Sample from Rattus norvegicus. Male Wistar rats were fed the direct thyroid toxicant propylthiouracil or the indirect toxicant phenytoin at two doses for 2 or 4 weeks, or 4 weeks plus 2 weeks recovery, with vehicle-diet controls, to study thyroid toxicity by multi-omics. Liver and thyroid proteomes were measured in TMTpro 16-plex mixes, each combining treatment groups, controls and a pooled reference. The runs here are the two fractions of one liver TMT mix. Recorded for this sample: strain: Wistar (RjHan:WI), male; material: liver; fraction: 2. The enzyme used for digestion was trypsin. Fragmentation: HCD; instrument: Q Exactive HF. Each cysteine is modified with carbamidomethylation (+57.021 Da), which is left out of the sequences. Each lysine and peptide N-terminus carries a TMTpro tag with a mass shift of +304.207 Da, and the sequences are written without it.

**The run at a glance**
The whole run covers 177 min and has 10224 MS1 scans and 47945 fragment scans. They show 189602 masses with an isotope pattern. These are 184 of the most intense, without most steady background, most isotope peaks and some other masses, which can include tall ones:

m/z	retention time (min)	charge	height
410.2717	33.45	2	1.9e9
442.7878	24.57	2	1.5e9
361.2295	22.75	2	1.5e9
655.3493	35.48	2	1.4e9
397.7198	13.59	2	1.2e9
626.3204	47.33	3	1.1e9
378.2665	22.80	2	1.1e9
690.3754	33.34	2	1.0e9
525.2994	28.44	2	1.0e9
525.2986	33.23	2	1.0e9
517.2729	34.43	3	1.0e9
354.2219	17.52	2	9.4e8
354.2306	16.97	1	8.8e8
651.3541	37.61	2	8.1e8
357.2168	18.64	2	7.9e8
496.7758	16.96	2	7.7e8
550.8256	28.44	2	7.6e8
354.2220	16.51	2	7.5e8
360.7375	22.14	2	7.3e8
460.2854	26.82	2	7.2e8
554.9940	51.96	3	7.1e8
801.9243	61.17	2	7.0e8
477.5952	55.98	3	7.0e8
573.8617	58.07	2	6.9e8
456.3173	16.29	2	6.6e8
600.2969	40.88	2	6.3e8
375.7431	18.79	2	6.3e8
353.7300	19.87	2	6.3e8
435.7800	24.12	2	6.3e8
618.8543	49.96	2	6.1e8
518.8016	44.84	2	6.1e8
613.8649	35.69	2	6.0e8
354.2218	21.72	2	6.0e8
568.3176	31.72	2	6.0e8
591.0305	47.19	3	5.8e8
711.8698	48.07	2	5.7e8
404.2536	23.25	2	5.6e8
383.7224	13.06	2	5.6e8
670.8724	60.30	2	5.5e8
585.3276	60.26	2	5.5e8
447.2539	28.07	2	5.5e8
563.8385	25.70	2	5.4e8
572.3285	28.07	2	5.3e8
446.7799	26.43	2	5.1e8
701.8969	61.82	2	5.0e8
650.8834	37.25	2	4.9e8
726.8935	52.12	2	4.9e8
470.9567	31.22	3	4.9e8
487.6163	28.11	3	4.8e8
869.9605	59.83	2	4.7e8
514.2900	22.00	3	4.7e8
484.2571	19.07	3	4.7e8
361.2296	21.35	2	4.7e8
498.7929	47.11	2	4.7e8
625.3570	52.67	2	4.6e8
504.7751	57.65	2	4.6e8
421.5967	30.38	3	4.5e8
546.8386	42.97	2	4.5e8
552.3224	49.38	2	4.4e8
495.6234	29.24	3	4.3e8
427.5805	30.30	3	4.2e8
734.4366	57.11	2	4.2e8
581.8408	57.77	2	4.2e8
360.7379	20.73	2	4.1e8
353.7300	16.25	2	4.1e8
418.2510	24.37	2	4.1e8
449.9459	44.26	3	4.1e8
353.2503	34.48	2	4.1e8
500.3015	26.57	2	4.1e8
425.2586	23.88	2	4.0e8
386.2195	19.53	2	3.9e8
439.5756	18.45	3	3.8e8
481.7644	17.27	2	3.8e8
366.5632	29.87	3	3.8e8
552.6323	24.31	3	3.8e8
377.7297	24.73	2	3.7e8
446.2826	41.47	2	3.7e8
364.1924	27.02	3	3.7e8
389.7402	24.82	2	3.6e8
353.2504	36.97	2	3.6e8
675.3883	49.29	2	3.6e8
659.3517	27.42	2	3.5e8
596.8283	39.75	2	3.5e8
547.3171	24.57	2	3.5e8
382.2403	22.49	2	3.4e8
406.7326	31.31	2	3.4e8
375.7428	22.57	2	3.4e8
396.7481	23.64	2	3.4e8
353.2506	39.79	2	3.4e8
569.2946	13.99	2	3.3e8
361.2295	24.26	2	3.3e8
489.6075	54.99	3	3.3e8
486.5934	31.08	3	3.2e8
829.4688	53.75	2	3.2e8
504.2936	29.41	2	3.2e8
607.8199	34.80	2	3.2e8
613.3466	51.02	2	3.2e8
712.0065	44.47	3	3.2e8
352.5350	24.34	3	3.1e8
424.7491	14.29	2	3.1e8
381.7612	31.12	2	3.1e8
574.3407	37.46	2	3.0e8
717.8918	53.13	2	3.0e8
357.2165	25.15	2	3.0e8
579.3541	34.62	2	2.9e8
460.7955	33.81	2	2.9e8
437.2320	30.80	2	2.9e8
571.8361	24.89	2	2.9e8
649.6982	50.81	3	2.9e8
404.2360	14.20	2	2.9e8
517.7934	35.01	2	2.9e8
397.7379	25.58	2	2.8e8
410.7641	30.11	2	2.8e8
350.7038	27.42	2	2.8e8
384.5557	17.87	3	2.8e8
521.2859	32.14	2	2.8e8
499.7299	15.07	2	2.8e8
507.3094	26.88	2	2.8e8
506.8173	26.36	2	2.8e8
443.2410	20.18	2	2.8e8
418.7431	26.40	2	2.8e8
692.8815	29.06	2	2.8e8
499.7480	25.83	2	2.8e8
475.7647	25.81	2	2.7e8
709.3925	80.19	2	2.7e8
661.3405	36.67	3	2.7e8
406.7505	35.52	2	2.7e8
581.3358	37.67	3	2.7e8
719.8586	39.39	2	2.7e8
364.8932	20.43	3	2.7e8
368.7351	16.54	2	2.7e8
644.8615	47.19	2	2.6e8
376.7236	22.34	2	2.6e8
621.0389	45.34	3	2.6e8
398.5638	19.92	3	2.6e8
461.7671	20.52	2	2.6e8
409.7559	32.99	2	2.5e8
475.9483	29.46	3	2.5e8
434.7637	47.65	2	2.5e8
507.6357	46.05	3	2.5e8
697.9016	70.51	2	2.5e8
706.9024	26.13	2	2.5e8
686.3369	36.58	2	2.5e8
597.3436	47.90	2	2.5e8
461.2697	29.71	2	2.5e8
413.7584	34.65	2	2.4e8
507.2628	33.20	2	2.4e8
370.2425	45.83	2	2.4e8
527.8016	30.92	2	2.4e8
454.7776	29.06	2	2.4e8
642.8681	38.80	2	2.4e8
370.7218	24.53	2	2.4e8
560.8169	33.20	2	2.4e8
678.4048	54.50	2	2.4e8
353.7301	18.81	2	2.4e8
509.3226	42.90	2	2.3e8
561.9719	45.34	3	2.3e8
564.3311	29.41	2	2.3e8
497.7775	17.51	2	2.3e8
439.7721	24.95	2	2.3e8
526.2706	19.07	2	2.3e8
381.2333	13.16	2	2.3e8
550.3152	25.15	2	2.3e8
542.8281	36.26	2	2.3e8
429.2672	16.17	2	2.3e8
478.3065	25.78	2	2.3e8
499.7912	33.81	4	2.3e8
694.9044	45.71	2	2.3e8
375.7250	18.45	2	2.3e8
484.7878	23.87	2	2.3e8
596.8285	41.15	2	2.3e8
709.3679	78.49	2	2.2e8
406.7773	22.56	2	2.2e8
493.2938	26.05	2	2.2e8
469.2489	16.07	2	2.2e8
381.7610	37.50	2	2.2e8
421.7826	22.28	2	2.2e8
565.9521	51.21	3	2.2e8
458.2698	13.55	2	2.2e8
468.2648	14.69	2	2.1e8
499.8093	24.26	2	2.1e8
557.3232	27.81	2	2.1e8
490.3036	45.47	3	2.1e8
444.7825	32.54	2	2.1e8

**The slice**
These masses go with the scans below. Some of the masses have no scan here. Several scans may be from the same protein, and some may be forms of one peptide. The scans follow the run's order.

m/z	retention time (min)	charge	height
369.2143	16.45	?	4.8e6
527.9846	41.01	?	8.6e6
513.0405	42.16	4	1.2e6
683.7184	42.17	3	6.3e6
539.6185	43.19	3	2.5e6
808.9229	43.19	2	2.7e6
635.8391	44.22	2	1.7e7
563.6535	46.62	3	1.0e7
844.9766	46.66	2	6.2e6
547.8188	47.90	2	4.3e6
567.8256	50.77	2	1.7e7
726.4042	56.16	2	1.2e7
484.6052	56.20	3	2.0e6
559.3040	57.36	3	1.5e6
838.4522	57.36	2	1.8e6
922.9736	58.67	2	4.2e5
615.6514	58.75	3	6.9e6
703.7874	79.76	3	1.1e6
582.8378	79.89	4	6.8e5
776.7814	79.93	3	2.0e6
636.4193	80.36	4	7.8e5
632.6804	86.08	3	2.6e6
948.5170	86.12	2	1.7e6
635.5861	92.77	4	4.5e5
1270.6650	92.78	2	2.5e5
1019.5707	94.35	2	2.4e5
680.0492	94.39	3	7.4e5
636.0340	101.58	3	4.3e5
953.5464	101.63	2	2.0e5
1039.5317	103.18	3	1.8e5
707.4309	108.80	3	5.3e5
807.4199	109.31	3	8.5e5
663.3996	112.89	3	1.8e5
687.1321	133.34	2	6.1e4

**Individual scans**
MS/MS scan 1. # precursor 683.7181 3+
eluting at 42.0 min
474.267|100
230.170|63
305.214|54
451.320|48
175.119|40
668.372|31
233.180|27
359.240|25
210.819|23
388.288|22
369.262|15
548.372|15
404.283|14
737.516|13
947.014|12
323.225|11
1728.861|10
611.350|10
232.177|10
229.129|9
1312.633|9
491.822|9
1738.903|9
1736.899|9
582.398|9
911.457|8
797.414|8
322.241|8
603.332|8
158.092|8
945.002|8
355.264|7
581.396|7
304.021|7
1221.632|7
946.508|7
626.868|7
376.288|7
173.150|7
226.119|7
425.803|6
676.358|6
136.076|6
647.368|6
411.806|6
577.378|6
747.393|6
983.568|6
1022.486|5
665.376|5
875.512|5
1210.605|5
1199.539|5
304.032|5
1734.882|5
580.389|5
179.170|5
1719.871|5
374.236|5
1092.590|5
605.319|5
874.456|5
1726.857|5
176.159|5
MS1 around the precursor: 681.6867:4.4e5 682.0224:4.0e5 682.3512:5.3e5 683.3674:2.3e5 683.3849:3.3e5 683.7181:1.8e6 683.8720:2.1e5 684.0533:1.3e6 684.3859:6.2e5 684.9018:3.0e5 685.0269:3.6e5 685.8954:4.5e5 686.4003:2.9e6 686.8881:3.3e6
Top candidate: KLCQNEGCK
Probability correct: 0.99
Not ruled out: none
Peak labels: 305.21 -> intact tag, 369.26 -> b1++, 425.80 -> b2++, 451.32 -> y1+, 611.35 -> y2+, 626.87 -> b5++, 668.37 -> y3+, 737.52 -> b1+, 797.41 -> y4+, 911.46 -> y5+, 1022.49 -> y6-NH3+, 1199.54 -> y7+, 1312.63 -> y8+

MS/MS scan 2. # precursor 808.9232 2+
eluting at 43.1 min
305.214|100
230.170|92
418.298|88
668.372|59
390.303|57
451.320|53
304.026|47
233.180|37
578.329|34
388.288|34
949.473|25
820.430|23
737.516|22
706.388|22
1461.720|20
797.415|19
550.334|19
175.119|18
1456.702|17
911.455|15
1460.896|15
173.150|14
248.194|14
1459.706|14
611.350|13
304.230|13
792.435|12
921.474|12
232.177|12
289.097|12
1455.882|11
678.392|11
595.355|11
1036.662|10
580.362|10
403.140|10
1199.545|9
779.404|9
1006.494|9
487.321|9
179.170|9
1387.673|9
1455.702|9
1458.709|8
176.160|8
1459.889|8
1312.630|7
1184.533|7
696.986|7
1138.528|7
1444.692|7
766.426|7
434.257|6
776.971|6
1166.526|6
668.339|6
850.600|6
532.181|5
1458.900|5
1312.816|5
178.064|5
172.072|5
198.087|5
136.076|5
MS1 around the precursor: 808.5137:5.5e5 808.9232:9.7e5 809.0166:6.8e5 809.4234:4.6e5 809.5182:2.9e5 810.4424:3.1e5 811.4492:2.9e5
Relative to scan 1, the neutral mass is about 432.30 Da lighter. Recurring here: that scan's y1+, y2+, y3+, y4+, y5+ and y7+.
Top candidate: LCQNEGCK
Probability correct: 0.99
Not ruled out: none
Peak labels: 305.21 -> intact tag, 390.30 -> a1+, 403.14 -> internal CQN, 418.30 -> b1+, 451.32 -> y1+, 532.18 -> internal CQNE, 550.33 -> a2+, 578.33 -> b2+, 611.35 -> y2+, 668.37 -> y3+, 678.39 -> a3+, 706.39 -> b3+, 779.40 -> y4-H2O+, 792.44 -> a4+, 797.42 -> y4+, 820.43 -> b4+, 911.46 -> y5+, 921.47 -> a5+, 949.47 -> b5+, 1006.49 -> b6+, 1138.53 -> a7+, 1166.53 -> b7+, 1199.55 -> y7+

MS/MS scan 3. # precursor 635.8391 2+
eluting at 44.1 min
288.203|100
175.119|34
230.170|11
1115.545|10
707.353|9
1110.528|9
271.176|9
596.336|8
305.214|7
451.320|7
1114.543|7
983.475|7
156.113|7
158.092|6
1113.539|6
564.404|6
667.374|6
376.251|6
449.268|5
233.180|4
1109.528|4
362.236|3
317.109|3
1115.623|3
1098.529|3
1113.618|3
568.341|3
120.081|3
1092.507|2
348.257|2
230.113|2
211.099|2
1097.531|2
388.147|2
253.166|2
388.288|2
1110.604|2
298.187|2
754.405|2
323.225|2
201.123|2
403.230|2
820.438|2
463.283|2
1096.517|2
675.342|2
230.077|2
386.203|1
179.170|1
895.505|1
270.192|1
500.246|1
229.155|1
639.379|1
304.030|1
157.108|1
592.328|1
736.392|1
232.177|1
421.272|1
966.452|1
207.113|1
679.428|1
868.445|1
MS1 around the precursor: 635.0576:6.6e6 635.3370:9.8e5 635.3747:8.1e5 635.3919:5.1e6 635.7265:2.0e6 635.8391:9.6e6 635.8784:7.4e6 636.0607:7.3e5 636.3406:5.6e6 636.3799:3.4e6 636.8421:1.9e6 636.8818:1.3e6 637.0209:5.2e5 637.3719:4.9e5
Top candidate: GSFASNDIR
Probability correct: 0.99
Not ruled out: none
Peak labels: 120.08 -> imm. F, 157.11 -> y1-H2O+, 158.09 -> y1-NH3+, 175.12 -> y1+, 230.08 -> internal ND, 270.19 -> y2-H2O+, 271.18 -> y2-NH3+, 288.20 -> y2+, 305.21 -> intact tag, 317.11 -> internal SND, 362.24 -> b1+, 386.20 -> y3-NH3+, 388.15 -> internal ASND, 403.23 -> y3+, 421.27 -> a2+, 449.27 -> b2+, 500.25 -> y4-NH3+, 568.34 -> a3+, 596.34 -> b3+, 639.38 -> a4+, 667.37 -> b4+, 675.34 -> y6+, 736.39 -> b5-H2O+, 754.41 -> b5+, 868.45 -> b6+, 966.45 -> b7-NH3+, 983.48 -> b7+

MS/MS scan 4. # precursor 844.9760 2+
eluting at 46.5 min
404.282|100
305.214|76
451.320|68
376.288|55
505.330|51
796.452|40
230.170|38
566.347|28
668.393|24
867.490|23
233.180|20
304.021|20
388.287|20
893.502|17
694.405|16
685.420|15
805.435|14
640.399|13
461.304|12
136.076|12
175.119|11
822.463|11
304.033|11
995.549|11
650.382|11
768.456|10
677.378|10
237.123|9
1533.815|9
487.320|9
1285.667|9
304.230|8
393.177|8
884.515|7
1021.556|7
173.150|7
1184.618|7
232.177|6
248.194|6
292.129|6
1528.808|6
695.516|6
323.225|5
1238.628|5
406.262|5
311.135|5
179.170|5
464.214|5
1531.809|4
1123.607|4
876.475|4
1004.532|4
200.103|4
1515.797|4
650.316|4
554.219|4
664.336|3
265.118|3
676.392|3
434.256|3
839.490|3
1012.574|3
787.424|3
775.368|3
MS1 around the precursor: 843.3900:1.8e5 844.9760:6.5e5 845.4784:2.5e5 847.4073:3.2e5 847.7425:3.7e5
Top candidate: VTYQAQQDK
Probability correct: 0.99
Not ruled out: none
Peak labels: 136.08 -> imm. Y, 200.10 -> internal QA, 237.12 -> internal TY-CO, 265.12 -> internal TY, 292.13 -> internal YQ, 305.21 -> intact tag, 376.29 -> a1+, 393.18 -> internal TYQ, 404.28 -> b1+, 451.32 -> y1+, 464.21 -> internal TYQA, 487.32 -> b2-H2O+, 505.33 -> b2+, 566.35 -> y2+, 640.40 -> a3+, 650.38 -> b3-H2O+, 668.39 -> b3+, 676.39 -> y3-H2O+, 677.38 -> y3-NH3+, 694.41 -> y3+, 768.46 -> a4+, 796.45 -> b4+, 805.44 -> y4-NH3+, 822.46 -> y4+, 839.49 -> a5+, 867.49 -> b5+, 876.48 -> y5-NH3+, 893.50 -> y5+, 995.55 -> b6+, 1004.53 -> y6-NH3+, 1021.56 -> y6+, 1123.61 -> b7+, 1184.62 -> y7+, 1238.63 -> b8+, 1285.67 -> y8+

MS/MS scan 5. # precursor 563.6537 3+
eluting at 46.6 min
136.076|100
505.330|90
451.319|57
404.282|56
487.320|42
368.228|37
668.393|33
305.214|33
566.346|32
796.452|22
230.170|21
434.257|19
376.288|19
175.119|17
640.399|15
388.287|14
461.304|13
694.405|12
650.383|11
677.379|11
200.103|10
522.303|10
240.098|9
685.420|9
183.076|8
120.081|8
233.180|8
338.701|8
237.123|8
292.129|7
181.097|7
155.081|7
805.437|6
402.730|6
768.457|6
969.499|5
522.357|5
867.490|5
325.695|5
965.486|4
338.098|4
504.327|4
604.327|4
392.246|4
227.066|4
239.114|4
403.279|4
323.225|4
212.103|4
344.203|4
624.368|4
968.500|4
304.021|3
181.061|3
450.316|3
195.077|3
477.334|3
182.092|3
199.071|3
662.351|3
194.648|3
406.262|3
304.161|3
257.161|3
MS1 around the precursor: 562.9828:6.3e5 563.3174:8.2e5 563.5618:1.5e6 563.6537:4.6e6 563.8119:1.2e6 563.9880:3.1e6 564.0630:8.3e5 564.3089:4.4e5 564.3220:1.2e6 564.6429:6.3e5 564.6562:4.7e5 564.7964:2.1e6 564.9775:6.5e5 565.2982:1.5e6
The same neutral mass as scan 4, at another charge and at about the same time. Shared peaks include that scan's b1+, b2+, b3+, b4+, b5+, y1+, y2+ and y3+.
Top candidate: VTYQAQQDK
Probability correct: 0.99
Not ruled out: none
Peak labels: 136.08 -> imm. Y, 200.10 -> internal QA, 292.13 -> internal YQ, 305.21 -> intact tag, 338.70 -> y3-H2O++, 376.29 -> a1+, 402.73 -> y4-H2O++, 404.28 -> b1+, 451.32 -> y1+, 477.33 -> a2+, 487.32 -> b2-H2O+, 505.33 -> b2+, 566.35 -> y2+, 640.40 -> a3+, 650.38 -> b3-H2O+, 668.39 -> b3+, 677.38 -> y3-NH3+, 694.41 -> y3+, 768.46 -> a4+, 796.45 -> b4+, 805.44 -> y4-NH3+, 867.49 -> b5+

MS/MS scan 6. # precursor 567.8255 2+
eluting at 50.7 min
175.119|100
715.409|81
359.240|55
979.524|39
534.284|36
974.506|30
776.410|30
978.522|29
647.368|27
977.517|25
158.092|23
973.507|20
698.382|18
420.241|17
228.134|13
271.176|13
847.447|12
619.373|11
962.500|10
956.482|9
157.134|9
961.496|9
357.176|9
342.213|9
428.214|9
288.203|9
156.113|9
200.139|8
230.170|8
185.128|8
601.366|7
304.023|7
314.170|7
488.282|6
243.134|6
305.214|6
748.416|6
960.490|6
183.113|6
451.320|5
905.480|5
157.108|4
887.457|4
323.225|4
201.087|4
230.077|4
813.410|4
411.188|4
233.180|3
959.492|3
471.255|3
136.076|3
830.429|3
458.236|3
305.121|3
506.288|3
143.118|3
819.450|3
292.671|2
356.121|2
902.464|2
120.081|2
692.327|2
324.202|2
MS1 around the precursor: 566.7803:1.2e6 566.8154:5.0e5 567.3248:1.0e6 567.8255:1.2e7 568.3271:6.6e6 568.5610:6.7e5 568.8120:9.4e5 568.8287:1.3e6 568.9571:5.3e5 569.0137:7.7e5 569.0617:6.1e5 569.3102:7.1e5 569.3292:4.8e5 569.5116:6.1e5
Top candidate: DNLEALR
Probability correct: 0.99
Not ruled out: none
Peak labels: 157.11 -> y1-H2O+, 157.13 -> internal AL-CO, 158.09 -> y1-NH3+, 175.12 -> y1+, 185.13 -> internal AL, 200.14 -> internal NL-CO, 201.09 -> internal EA, 228.13 -> internal NL, 243.13 -> internal LE, 271.18 -> y2-NH3+, 288.20 -> y2+, 292.67 -> y5-NH3++, 305.21 -> intact tag, 314.17 -> internal LEA, 342.21 -> y3-NH3+, 357.18 -> internal NLE, 359.24 -> y3+, 420.24 -> b1+, 428.21 -> internal NLEA, 471.26 -> y4-NH3+, 488.28 -> y4+, 506.29 -> a2+, 534.28 -> b2+, 601.37 -> y5+, 619.37 -> a3+, 647.37 -> b3+, 698.38 -> y6-NH3+, 715.41 -> y6+, 748.42 -> a4+, 776.41 -> b4+, 819.45 -> a5+, 847.45 -> b5+

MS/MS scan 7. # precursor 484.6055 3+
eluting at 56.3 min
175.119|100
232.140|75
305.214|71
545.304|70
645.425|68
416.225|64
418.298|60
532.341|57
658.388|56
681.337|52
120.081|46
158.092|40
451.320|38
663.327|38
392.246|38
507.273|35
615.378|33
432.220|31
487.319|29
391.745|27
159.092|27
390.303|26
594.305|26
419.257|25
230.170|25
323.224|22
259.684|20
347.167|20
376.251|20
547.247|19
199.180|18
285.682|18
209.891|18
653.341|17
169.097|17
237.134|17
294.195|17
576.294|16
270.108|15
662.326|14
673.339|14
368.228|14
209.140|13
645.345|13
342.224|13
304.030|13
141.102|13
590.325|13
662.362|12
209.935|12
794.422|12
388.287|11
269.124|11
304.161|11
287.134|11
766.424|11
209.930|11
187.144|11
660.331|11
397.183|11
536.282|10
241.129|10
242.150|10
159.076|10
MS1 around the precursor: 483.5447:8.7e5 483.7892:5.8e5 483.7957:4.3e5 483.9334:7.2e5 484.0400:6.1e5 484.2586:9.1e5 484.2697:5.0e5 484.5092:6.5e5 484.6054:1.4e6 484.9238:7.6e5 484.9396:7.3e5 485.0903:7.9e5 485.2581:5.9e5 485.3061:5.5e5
Top candidate: SDSSIILQER
Probability correct: 0.99
Not ruled out: none
Peak labels: 158.09 -> y1-NH3+, 175.12 -> y1+, 287.13 -> y2-NH3+, 304.16 -> y2+, 305.21 -> intact tag, 392.25 -> b1+, 432.22 -> y3+, 507.27 -> b2+, 545.30 -> y4+, 576.29 -> b3-H2O+, 594.31 -> b3+, 653.34 -> a4+, 658.39 -> y5+, 663.33 -> b4-H2O+, 681.34 -> b4+, 766.42 -> a5+, 794.42 -> b5+

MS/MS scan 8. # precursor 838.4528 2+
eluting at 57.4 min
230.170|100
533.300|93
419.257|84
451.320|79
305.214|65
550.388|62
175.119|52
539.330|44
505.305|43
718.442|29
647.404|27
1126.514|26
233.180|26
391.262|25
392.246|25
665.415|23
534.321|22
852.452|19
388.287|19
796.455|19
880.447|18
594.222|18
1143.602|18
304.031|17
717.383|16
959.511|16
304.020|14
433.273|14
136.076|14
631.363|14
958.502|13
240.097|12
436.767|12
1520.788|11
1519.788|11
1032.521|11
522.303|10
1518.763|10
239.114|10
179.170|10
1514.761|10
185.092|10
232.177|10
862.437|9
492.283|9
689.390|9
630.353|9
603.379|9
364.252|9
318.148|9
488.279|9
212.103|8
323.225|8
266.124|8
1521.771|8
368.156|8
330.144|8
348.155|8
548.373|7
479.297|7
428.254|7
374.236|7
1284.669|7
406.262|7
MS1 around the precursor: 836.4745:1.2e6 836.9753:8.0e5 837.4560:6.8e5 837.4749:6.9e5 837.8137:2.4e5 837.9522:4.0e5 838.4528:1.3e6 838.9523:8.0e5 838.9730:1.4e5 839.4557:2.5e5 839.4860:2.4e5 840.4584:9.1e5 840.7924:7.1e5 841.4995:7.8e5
Top candidate: NNPSYMDVK
Probability correct: 0.99
Not ruled out: none
Peak labels: 136.08 -> imm. Y, 185.09 -> internal PS, 212.10 -> internal NP, 305.21 -> intact tag, 330.14 -> internal PSY-H2O, 348.16 -> internal PSY, 391.26 -> a1+, 419.26 -> b1+, 451.32 -> y1+, 505.31 -> a2+, 533.30 -> b2+, 550.39 -> y2+, 594.22 -> internal PSYMD, 630.35 -> b3+, 647.40 -> y3-H2O+, 665.42 -> y3+, 689.39 -> a4+, 717.38 -> b4+, 796.46 -> y4+, 852.45 -> a5+, 862.44 -> b5-H2O+, 880.45 -> b5+, 959.51 -> y5+, 1126.51 -> b7+, 1143.60 -> y7+

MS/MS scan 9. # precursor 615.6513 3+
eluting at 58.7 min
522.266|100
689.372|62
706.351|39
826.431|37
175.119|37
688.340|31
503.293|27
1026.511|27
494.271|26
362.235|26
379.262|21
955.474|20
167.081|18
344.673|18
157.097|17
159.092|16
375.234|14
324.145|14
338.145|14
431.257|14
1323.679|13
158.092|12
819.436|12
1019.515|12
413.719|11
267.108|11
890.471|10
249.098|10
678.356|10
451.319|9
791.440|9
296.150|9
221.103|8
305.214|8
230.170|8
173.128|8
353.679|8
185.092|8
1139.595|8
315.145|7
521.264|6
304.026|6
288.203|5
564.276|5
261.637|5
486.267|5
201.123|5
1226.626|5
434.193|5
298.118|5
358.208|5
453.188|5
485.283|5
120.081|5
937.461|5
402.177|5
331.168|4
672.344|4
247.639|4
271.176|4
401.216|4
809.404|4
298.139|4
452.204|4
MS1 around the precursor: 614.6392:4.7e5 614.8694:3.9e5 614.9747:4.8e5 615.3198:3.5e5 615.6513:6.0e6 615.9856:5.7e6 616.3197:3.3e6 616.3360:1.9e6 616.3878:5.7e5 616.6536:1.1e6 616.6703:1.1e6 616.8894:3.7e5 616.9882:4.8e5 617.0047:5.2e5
Top candidate: GCPSLAEHWQSIR
Probability correct: 0.99
Not ruled out: none
Peak labels: 157.10 -> internal PS-CO, 158.09 -> y1-NH3+, 159.09 -> imm. W, 167.08 -> internal PS-H2O, 173.13 -> internal SL-CO, 175.12 -> y1+, 185.09 -> internal PS, 201.12 -> internal SL, 249.10 -> internal EH-H2O, 267.11 -> internal EH, 271.18 -> y2-NH3+, 288.20 -> y2+, 296.15 -> internal HW-CO, 305.21 -> intact tag, 315.15 -> internal WQ, 324.15 -> internal HW, 338.15 -> internal AEH, 358.21 -> y3-NH3+, 362.24 -> b1+, 375.23 -> y3+, 402.18 -> internal WQS, 413.72 -> y6++, 452.20 -> internal HWQ, 453.19 -> internal EHW, 485.28 -> y4-H2O+, 486.27 -> y4-NH3+, 494.27 -> a2+, 503.29 -> y4+, 522.27 -> b2+, 672.34 -> y5-NH3+, 678.36 -> a4+, 688.34 -> b4-H2O+, 689.37 -> y5+, 706.35 -> b4+, 791.44 -> a5+, 809.40 -> y6-NH3+, 819.44 -> b5+, 826.43 -> y6+, 890.47 -> b6+, 937.46 -> y7-H2O+, 955.47 -> y7+, 1019.52 -> b7+, 1026.51 -> y8+, 1139.60 -> y9+, 1226.63 -> y10+, 1323.68 -> y11+

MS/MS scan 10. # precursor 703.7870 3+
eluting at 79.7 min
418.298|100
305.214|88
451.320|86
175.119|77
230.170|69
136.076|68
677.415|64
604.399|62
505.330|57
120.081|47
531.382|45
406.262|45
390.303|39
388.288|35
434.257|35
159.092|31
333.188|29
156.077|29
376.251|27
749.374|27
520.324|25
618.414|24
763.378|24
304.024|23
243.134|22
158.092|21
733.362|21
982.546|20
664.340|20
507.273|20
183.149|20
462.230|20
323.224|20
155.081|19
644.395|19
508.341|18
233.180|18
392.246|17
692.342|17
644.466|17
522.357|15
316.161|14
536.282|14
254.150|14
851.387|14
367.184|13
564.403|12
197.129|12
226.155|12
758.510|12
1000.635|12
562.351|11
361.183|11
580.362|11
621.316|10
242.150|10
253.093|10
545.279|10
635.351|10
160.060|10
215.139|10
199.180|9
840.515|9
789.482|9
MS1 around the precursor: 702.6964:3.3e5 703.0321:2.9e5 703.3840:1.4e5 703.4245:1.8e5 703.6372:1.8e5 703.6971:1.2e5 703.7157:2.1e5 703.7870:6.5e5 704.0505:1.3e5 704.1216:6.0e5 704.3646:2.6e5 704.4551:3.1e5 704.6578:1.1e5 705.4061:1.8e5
Top candidate: LILGGLEKPEK
Probability correct: 0.99
Not ruled out: none
Peak labels: 305.21 -> intact tag, 390.30 -> a1+, 418.30 -> b1+, 451.32 -> y1+, 531.38 -> b2+, 562.35 -> y2-H2O+, 580.36 -> y2+, 644.47 -> b3+, 677.42 -> y3+, 758.51 -> b5+, 1000.64 -> b7+

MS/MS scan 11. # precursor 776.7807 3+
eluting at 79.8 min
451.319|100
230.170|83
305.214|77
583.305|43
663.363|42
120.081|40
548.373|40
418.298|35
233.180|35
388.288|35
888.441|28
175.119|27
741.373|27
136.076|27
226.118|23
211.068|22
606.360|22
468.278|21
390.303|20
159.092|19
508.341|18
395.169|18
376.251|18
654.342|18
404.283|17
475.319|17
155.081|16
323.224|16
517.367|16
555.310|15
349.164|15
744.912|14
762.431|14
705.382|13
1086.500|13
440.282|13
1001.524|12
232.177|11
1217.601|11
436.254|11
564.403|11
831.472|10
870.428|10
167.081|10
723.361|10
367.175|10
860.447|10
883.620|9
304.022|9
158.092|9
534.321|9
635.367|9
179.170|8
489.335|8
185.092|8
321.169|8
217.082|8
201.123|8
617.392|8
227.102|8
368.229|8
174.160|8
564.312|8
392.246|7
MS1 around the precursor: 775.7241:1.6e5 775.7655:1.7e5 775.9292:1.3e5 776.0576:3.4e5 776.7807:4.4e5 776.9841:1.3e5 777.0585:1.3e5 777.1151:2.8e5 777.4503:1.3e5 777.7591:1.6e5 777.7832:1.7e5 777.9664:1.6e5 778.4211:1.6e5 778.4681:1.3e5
Top candidate: YDASFITDEVKK
Probability correct: 0.99
Not ruled out: none
Peak labels: 120.08 -> imm. F, 136.08 -> imm. Y, 305.21 -> intact tag, 440.28 -> a1+, 451.32 -> y1+, 468.28 -> b1+, 555.31 -> a2+, 583.31 -> b2+, 654.34 -> b3+, 723.36 -> b4-H2O+, 741.37 -> b4+, 860.45 -> a5+, 870.43 -> b5-H2O+, 883.62 -> y2+, 888.44 -> b5+, 1001.52 -> b6+, 1217.60 -> b8+

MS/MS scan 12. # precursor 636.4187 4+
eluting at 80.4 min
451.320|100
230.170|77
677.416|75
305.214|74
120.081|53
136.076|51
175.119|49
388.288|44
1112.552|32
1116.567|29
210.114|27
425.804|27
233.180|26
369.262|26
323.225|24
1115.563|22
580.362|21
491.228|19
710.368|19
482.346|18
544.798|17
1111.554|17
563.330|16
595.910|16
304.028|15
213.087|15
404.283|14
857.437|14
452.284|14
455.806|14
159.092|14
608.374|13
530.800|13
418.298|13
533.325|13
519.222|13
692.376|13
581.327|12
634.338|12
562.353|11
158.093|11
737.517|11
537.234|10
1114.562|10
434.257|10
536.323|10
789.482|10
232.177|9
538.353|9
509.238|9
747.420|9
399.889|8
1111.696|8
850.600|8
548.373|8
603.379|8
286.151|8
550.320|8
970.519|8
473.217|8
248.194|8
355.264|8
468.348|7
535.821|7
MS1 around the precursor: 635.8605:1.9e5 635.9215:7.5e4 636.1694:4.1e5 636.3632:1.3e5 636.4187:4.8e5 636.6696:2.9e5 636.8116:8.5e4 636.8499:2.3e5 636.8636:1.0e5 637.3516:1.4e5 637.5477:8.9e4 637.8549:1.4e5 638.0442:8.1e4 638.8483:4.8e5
Top candidate: KLILGGLEKPEK isolated at M+1
Probability correct: 0.99
Not ruled out: none
Peak labels: 305.21 -> intact tag, 369.26 -> b1++, 425.80 -> b2++, 451.32 -> y1+, 482.35 -> b3++, 562.35 -> y2-H2O+, 580.36 -> y2+, 595.91 -> b6++, 677.42 -> y3+, 737.52 -> b1+, 850.60 -> b2+

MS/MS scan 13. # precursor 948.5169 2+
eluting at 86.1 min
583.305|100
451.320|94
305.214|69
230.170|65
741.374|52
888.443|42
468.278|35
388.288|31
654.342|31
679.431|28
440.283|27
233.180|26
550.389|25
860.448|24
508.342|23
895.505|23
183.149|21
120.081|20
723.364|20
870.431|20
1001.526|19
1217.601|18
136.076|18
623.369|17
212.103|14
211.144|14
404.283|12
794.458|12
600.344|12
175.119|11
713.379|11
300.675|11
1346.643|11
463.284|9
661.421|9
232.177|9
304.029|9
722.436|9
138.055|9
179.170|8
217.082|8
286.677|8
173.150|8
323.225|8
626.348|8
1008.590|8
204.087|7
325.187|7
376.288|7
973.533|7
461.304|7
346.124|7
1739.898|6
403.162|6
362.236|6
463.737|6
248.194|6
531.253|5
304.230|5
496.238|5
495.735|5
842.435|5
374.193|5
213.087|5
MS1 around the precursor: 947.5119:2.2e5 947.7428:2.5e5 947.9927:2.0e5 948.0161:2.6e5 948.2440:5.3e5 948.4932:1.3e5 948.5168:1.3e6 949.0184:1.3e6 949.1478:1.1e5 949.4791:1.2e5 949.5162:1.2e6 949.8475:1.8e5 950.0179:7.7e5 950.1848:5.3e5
Against scan 11, this peptide measures about 432.30 Da lighter. Recurring here: scan 11's b1+, b2+, b3+, b4+, b5+, b6+, b8+ and y1+.
Top candidate: YDASFITDEVK
Probability correct: 0.99
Not ruled out: none
Peak labels: 120.08 -> imm. F, 136.08 -> imm. Y, 217.08 -> internal TD, 305.21 -> intact tag, 346.12 -> internal TDE, 440.28 -> a1+, 451.32 -> y1+, 468.28 -> b1+, 550.39 -> y2+, 583.31 -> b2+, 626.35 -> a3+, 654.34 -> b3+, 661.42 -> y3-H2O+, 679.43 -> y3+, 713.38 -> a4+, 723.36 -> b4-H2O+, 741.37 -> b4+, 794.46 -> y4+, 860.45 -> a5+, 870.43 -> b5-H2O+, 888.44 -> b5+, 895.51 -> y5+, 973.53 -> a6+, 1001.53 -> b6+, 1008.59 -> y6+, 1217.60 -> b8+, 1346.64 -> b9+

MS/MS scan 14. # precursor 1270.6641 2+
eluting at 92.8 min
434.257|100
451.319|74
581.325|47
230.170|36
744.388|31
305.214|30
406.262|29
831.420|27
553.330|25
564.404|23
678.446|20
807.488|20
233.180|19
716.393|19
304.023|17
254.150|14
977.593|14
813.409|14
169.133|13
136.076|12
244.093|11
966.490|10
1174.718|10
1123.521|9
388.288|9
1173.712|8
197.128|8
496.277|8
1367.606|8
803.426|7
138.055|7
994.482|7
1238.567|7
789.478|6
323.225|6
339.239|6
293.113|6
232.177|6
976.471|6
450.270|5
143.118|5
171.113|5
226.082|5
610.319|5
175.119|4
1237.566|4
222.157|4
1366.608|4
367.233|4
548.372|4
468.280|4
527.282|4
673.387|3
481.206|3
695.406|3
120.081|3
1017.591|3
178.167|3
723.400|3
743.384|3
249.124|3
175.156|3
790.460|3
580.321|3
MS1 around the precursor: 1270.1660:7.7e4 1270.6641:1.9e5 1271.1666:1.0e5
Top candidate: EFYSYENEPVGIENLK isolated at M+1
Probability correct: 0.99
Not ruled out: none
Peak labels: 120.08 -> imm. F, 136.08 -> imm. Y, 143.12 -> internal GI-CO, 169.13 -> internal PV-CO, 171.11 -> internal GI, 197.13 -> internal PV, 226.08 -> internal EN-H2O, 244.09 -> internal EN, 254.15 -> internal PVG, 293.11 -> internal YE, 305.21 -> intact tag, 367.23 -> internal PVGI, 406.26 -> a1+, 434.26 -> b1+, 451.32 -> y1+, 496.28 -> internal PVGIE, 553.33 -> a2+, 564.40 -> y2+, 581.33 -> b2+, 610.32 -> internal PVGIEN, 678.45 -> y3+, 716.39 -> a3+, 744.39 -> b3+, 789.48 -> y4-H2O+, 790.46 -> y4-NH3+, 803.43 -> a4+, 807.49 -> y4+, 813.41 -> b4-H2O+, 831.42 -> b4+, 966.49 -> a5+, 976.47 -> b5-H2O+, 977.59 -> y6+, 994.48 -> b5+, 1123.52 -> b6+, 1173.71 -> y8+, 1174.72 -> y8+ M+1, 1237.57 -> b7+, 1238.57 -> b7+ M+1, 1366.61 -> b8+, 1367.61 -> b8+ M+1

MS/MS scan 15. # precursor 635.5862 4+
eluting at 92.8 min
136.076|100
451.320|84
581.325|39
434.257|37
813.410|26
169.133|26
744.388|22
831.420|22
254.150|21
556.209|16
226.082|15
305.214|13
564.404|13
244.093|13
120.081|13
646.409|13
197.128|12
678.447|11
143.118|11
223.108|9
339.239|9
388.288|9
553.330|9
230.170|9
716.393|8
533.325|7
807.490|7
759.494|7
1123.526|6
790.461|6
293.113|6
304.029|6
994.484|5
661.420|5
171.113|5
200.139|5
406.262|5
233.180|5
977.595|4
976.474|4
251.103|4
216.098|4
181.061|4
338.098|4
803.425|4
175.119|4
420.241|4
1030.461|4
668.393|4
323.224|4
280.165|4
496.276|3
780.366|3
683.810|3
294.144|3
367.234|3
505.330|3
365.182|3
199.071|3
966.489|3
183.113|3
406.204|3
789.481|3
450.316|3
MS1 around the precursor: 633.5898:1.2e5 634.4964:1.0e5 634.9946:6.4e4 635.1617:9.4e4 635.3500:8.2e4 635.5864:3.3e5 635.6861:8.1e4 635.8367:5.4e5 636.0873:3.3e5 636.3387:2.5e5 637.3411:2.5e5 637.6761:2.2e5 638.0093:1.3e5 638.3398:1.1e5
Top candidate: EFYSYENEPVGIENLK
Probability correct: 0.99
Not ruled out: none
Peak labels: 120.08 -> imm. F, 136.08 -> imm. Y, 143.12 -> internal GI-CO, 169.13 -> internal PV-CO, 171.11 -> internal GI, 197.13 -> internal PV, 216.10 -> internal EN-CO, 223.11 -> internal YS-CO, 226.08 -> internal EN-H2O, 244.09 -> internal EN, 251.10 -> internal YS, 254.15 -> internal PVG, 293.11 -> internal YE, 305.21 -> intact tag, 367.23 -> internal PVGI, 406.26 -> a1+, 434.26 -> b1+, 451.32 -> y1+, 496.28 -> internal PVGIE, 553.33 -> a2+, 564.40 -> y2+, 581.33 -> b2+, 661.42 -> y3-NH3+, 678.45 -> y3+, 716.39 -> a3+, 744.39 -> b3+, 789.48 -> y4-H2O+, 790.46 -> y4-NH3+, 803.43 -> a4+, 807.49 -> y4+, 813.41 -> b4-H2O+, 831.42 -> b4+, 966.49 -> a5+, 976.47 -> b5-H2O+, 977.60 -> y6+, 994.48 -> b5+, 1123.53 -> b6+

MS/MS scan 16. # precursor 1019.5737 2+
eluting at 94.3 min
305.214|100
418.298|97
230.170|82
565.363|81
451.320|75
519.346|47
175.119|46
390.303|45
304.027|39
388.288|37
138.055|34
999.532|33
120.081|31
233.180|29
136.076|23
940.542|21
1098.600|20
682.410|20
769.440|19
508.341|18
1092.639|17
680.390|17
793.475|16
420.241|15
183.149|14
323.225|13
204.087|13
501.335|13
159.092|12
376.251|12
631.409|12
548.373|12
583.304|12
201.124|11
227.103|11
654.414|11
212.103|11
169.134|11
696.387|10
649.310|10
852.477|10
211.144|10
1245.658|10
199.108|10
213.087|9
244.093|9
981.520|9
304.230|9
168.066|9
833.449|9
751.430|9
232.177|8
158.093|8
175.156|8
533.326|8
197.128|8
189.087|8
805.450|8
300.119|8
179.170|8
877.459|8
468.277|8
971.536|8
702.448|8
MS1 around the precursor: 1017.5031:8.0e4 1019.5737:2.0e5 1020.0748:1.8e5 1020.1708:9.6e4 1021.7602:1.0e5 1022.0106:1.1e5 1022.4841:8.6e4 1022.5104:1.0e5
Top candidate: LTYSTEVFLDGGK
Probability correct: 0.99
Not ruled out: none
Peak labels: 120.08 -> imm. F, 136.08 -> imm. Y, 189.09 -> internal ST, 305.21 -> intact tag, 390.30 -> a1+, 418.30 -> b1+, 451.32 -> y1+, 501.34 -> b2-H2O+, 508.34 -> y2+, 519.35 -> b2+, 565.36 -> y3+, 654.41 -> a3+, 680.39 -> y4+, 682.41 -> b3+, 751.43 -> b4-H2O+, 769.44 -> b4+, 793.48 -> y5+, 852.48 -> b5-H2O+, 940.54 -> y6+, 971.54 -> a6+, 981.52 -> b6-H2O+, 999.53 -> b6+, 1098.60 -> b7+, 1245.66 -> b8+

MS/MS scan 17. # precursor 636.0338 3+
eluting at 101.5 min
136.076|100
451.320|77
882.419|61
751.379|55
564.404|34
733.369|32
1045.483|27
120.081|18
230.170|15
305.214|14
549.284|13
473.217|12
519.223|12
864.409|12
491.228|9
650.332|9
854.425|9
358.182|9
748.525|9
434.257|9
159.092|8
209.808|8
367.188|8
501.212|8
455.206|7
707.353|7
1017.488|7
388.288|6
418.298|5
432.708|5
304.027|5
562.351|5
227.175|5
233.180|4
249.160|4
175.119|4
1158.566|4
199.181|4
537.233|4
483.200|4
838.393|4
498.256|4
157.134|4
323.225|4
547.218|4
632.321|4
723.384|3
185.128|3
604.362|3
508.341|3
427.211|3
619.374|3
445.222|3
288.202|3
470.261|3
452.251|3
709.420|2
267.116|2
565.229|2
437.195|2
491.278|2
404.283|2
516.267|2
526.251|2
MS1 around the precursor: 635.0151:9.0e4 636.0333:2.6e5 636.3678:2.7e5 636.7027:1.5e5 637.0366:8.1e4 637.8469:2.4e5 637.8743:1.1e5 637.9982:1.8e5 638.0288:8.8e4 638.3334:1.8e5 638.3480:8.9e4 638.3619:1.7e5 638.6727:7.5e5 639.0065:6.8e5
Top candidate: EDTTMYLLALK
Probability correct: 0.99
Not ruled out: none
Peak labels: 136.08 -> imm. Y, 157.13 -> internal LA-CO, 185.13 -> internal LA, 199.18 -> internal LL-CO, 227.18 -> internal LL, 305.21 -> intact tag, 434.26 -> b1+, 451.32 -> y1+, 549.28 -> b2+, 564.40 -> y2+, 632.32 -> b3-H2O+, 650.33 -> b3+, 723.38 -> a4+, 733.37 -> b4-H2O+, 748.53 -> y4+, 751.38 -> b4+, 854.43 -> a5+, 864.41 -> b5-H2O+, 882.42 -> b5+, 1017.49 -> a6+, 1045.48 -> b6+, 1158.57 -> b7+

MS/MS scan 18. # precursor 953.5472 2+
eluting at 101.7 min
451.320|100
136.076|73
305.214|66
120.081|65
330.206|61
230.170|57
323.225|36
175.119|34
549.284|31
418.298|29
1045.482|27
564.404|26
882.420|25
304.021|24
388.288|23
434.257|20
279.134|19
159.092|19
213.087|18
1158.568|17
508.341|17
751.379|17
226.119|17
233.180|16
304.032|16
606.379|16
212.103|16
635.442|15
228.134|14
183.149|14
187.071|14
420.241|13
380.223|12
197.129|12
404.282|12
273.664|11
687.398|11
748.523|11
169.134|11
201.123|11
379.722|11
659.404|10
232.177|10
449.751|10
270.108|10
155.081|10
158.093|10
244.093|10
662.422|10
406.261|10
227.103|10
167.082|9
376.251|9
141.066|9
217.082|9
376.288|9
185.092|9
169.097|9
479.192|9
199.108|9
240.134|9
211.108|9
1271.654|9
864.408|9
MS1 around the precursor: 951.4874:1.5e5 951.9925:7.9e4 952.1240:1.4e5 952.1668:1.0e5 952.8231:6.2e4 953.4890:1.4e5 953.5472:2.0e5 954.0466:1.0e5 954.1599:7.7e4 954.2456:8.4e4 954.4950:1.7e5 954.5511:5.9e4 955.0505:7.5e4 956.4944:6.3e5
The same neutral mass as scan 17, at another charge and at about the same time. Shared peaks include that scan's b2+, b4+, b5+, b6+, b7+, y1+, y2+ and y4+.
Top candidate: EDTTMYLLALK
Probability correct: 0.99
Not ruled out: none
Peak labels: 136.08 -> imm. Y, 305.21 -> intact tag, 406.26 -> a1+, 434.26 -> b1+, 451.32 -> y1+, 549.28 -> b2+, 564.40 -> y2+, 635.44 -> y3+, 748.52 -> y4+, 751.38 -> b4+, 864.41 -> b5-H2O+, 882.42 -> b5+, 1045.48 -> b6+, 1158.57 -> b7+, 1271.65 -> b8+

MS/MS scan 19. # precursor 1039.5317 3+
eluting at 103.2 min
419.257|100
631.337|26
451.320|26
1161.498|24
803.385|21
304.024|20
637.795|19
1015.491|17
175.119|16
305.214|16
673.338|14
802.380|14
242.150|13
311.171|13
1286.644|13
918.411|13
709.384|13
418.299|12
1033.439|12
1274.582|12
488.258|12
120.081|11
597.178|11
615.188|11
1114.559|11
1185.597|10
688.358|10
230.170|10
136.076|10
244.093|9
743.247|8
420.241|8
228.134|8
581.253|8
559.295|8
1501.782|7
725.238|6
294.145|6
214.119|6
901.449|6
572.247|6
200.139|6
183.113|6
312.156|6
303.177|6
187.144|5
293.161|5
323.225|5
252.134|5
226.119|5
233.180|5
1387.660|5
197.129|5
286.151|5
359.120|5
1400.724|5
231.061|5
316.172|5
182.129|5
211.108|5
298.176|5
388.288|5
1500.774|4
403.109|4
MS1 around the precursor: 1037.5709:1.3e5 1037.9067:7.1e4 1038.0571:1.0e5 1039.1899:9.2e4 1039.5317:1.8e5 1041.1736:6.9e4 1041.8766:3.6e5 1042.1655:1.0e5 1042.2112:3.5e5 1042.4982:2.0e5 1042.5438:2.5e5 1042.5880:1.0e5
Top candidate: NPDGDDDQLIQVTITAVNVENAGQQR isolated at M+2
Probability correct: 0.99
Not ruled out: none
Peak labels: 175.12 -> y1+, 200.14 -> internal QV-CO, 214.12 -> internal VN, 228.13 -> internal QV, 231.06 -> internal DD, 242.15 -> internal QL, 244.09 -> internal DQ, 286.15 -> y2-NH3+, 303.18 -> y2+, 305.21 -> intact tag, 359.12 -> internal DDQ, 403.11 -> internal DGDD, 419.26 -> b1+, 488.26 -> y4+, 559.30 -> y5+, 615.19 -> internal PDGDDD, 631.34 -> b3+, 673.34 -> y6+, 688.36 -> b4+, 802.38 -> y7+, 803.39 -> b5+, 901.45 -> y8+, 918.41 -> b6+, 1015.49 -> y9+, 1033.44 -> b7+, 1114.56 -> y10+, 1161.50 -> b8+, 1185.60 -> y11+, 1274.58 -> b9+, 1286.64 -> y12+, 1387.66 -> b10+, 1500.77 -> y14+, 1501.78 -> y14+ M+1

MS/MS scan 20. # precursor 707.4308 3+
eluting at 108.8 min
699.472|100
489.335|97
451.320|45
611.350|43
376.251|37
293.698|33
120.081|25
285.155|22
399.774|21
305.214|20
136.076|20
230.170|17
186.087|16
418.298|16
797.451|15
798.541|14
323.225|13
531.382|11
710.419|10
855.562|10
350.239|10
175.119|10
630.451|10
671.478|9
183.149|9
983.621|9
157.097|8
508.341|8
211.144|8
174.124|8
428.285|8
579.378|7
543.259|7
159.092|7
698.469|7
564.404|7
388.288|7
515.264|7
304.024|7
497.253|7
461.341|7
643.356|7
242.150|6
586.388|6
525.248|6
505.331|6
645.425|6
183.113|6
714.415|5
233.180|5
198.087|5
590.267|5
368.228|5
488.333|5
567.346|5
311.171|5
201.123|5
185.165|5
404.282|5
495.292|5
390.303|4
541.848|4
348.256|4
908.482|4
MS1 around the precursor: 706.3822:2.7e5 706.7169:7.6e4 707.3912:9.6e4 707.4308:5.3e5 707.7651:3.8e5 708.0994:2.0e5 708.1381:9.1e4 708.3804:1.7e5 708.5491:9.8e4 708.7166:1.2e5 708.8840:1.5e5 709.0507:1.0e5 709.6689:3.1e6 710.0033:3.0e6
Top candidate: AIPIVGQVLQSVCK
Probability correct: 0.99
Not ruled out: none
Peak labels: 157.10 -> internal VG, 183.15 -> internal IP-CO, 186.09 -> internal GQ, 211.14 -> internal IP, 242.15 -> internal LQ, 285.16 -> internal VGQ, 305.21 -> intact tag, 348.26 -> a1+, 376.25 -> b1+, 451.32 -> y1+, 461.34 -> a2+, 489.34 -> b2+, 495.29 -> internal PIVGQ, 586.39 -> b3+, 611.35 -> y2+, 671.48 -> a4+, 699.47 -> b4+, 710.42 -> y3+, 797.45 -> y4+, 798.54 -> b5+, 855.56 -> b6+, 908.48 -> y5-NH3+, 983.62 -> b7+

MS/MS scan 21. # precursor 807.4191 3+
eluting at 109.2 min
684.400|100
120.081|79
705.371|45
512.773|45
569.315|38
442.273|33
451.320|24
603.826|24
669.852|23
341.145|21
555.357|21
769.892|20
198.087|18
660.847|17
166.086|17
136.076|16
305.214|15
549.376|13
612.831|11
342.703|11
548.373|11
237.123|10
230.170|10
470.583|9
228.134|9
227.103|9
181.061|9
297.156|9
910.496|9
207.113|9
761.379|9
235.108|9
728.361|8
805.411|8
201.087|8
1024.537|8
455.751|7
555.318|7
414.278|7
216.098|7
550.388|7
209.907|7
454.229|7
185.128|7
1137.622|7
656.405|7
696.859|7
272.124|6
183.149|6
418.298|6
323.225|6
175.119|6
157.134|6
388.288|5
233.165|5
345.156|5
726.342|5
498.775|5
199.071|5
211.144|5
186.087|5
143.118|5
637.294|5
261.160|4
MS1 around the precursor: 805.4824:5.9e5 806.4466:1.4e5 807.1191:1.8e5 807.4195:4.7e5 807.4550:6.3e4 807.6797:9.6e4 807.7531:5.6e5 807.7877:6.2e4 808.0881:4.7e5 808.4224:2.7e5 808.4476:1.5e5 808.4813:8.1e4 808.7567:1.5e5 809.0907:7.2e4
Top candidate: HLEPENLSNAEAVQSFLAF
Probability correct: 0.99
Not ruled out: none
Peak labels: 120.08 -> imm. F, 157.13 -> internal LA-CO, 166.09 -> y1+, 185.13 -> internal LA, 186.09 -> internal NA, 198.09 -> internal QS-H2O, 201.09 -> internal AE, 207.11 -> internal SF-CO, 216.10 -> internal QS, 227.10 -> internal EP, 228.13 -> internal NL, 233.17 -> internal FL-CO, 235.11 -> internal SF, 237.12 -> y2+, 261.16 -> internal FL, 272.12 -> internal AEA, 305.21 -> intact tag, 341.15 -> internal PEN, 342.70 -> b3++, 414.28 -> a1+, 442.27 -> b1+, 454.23 -> internal PENL, 455.75 -> b5++, 512.77 -> b6++, 555.36 -> b2+, 569.32 -> b7++, 603.83 -> b8-H2O++, 612.83 -> b8++, 656.41 -> a3+, 660.85 -> b9-H2O++, 669.85 -> b9++, 684.40 -> b3+, 696.86 -> b10-NH3++, 705.37 -> b10++, 761.38 -> b11-NH3++, 769.89 -> b11++, 805.41 -> b12++, 910.50 -> b5+, 1024.54 -> b6+, 1137.62 -> b7+

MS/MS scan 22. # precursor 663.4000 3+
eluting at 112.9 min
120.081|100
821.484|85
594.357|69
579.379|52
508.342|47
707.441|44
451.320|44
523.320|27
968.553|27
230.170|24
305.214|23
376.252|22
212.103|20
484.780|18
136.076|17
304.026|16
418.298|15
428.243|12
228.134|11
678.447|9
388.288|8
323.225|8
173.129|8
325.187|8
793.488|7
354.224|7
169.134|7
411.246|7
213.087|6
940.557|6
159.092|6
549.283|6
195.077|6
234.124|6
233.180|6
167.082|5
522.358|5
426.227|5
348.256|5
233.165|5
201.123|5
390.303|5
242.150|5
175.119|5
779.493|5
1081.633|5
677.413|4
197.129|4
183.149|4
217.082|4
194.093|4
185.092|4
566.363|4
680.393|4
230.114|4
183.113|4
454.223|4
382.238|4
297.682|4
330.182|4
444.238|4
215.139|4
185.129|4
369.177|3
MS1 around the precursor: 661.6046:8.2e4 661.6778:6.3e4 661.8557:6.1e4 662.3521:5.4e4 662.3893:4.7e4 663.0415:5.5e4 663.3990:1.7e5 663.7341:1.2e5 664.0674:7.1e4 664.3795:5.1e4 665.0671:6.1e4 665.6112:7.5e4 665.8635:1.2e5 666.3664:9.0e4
Top candidate: AFALNFLQTVAGK
Probability correct: 0.99
Not ruled out: none
Peak labels: 120.08 -> imm. F, 173.13 -> internal TV-CO, 183.11 -> internal TV-H2O, 185.13 -> internal AL, 201.12 -> internal TV, 212.10 -> internal QT-H2O, 228.13 -> internal LN, 230.11 -> internal QT, 242.15 -> internal LQ, 305.21 -> intact tag, 348.26 -> a1+, 376.25 -> b1+, 451.32 -> y1+, 508.34 -> y2+, 523.32 -> b2+, 566.36 -> a3+, 579.38 -> y3+, 594.36 -> b3+, 678.45 -> y4+, 707.44 -> b4+, 779.49 -> y5+, 793.49 -> a5+, 821.48 -> b5+, 940.56 -> a6+, 968.55 -> b6+, 1081.63 -> b7+

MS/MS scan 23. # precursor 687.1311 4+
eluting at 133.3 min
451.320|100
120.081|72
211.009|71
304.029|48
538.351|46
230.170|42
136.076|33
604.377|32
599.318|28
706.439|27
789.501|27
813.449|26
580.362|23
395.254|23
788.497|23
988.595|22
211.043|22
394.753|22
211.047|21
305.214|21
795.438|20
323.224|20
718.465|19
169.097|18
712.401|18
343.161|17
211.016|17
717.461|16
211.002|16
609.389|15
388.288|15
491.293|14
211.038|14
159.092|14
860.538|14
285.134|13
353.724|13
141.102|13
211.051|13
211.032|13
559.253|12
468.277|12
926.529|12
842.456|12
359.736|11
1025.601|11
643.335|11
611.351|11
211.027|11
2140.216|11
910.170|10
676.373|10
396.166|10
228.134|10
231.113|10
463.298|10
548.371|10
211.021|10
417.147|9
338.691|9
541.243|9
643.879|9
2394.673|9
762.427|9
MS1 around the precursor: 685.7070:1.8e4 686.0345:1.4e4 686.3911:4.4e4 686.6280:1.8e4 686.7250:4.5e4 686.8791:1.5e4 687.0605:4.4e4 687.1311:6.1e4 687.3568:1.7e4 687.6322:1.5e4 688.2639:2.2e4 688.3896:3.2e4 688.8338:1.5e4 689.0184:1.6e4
Top candidate: YMLTIVQDILHFEMPASK isolated at M+1
Probability correct: 0.99
Not ruled out: none
Peak labels: 120.08 -> imm. F, 136.08 -> imm. Y, 305.21 -> intact tag, 343.16 -> internal VQD, 353.72 -> y4++, 451.32 -> y1+, 468.28 -> b1+, 538.35 -> y2+, 599.32 -> b2+, 609.39 -> y3+, 706.44 -> y4+, 712.40 -> b3+, 795.44 -> b4-H2O+, 813.45 -> b4+, 926.53 -> b5+, 1025.60 -> b6+

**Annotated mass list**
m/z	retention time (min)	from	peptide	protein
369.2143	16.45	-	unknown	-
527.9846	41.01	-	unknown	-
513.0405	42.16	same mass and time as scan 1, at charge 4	KLCQNEGCK	Mttp
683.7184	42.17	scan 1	KLCQNEGCK	Mttp
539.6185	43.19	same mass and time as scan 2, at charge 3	LCQNEGCK	Mttp
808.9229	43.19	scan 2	LCQNEGCK	Mttp
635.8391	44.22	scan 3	GSFASNDIR	Mttp
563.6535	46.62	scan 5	VTYQAQQDK	Mttp
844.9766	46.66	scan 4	VTYQAQQDK	Mttp
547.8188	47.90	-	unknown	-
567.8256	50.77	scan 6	DNLEALR	Mttp
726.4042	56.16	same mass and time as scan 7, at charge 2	SDSSIILQER	Mttp
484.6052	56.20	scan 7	SDSSIILQER	Mttp
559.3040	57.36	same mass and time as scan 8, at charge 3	NNPSYMDVK	Mttp
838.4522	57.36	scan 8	NNPSYMDVK	Mttp
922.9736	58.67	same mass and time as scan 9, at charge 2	GCPSLAEHWQSIR	Mttp
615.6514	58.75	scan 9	GCPSLAEHWQSIR	Mttp
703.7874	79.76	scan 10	LILGGLEKPEK	Mttp
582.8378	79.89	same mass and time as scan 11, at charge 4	YDASFITDEVKK	Mttp
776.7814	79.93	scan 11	YDASFITDEVKK	Mttp
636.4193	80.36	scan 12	KLILGGLEKPEK isolated at M+1	Mttp
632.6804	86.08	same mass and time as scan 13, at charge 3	YDASFITDEVK	Mttp
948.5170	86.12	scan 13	YDASFITDEVK	Mttp
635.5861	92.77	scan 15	EFYSYENEPVGIENLK	Mttp
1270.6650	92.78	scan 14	EFYSYENEPVGIENLK isolated at M+1	Mttp
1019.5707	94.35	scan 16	LTYSTEVFLDGGK	Mttp
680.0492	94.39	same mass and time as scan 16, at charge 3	LTYSTEVFLDGGK	Mttp
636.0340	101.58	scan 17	EDTTMYLLALK	Mttp
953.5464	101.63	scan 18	EDTTMYLLALK	Mttp
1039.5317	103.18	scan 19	NPDGDDDQLIQVTITAVNVENAGQQR isolated at M+2	Mttp
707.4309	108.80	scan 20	AIPIVGQVLQSVCK	Mttp
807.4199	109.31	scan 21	HLEPENLSNAEAVQSFLAF	Mttp
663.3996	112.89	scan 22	AFALNFLQTVAGK	Mttp
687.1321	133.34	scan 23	YMLTIVQDILHFEMPASK isolated at M+1	Mttp

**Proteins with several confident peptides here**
- Scans 1, 2, 3, 4, 5, 6, 7, 8, 9, 10, 11, 12, 13, 14, 15, 16, 17, 18, 19, 20, 21, 22 and 23: 20 peptides of Microsomal triglyceride transfer protein large subunit (Mttp, D4A1W8). These scans cover residues 36-48, 71-96, 114-120, 134-149, 176-184, 237-249, 286-312, 314-332, 383-392, 417-425, 438-446, 455-466, 468-478, 511-522, 550-558 and 574-591 of its 896 residues.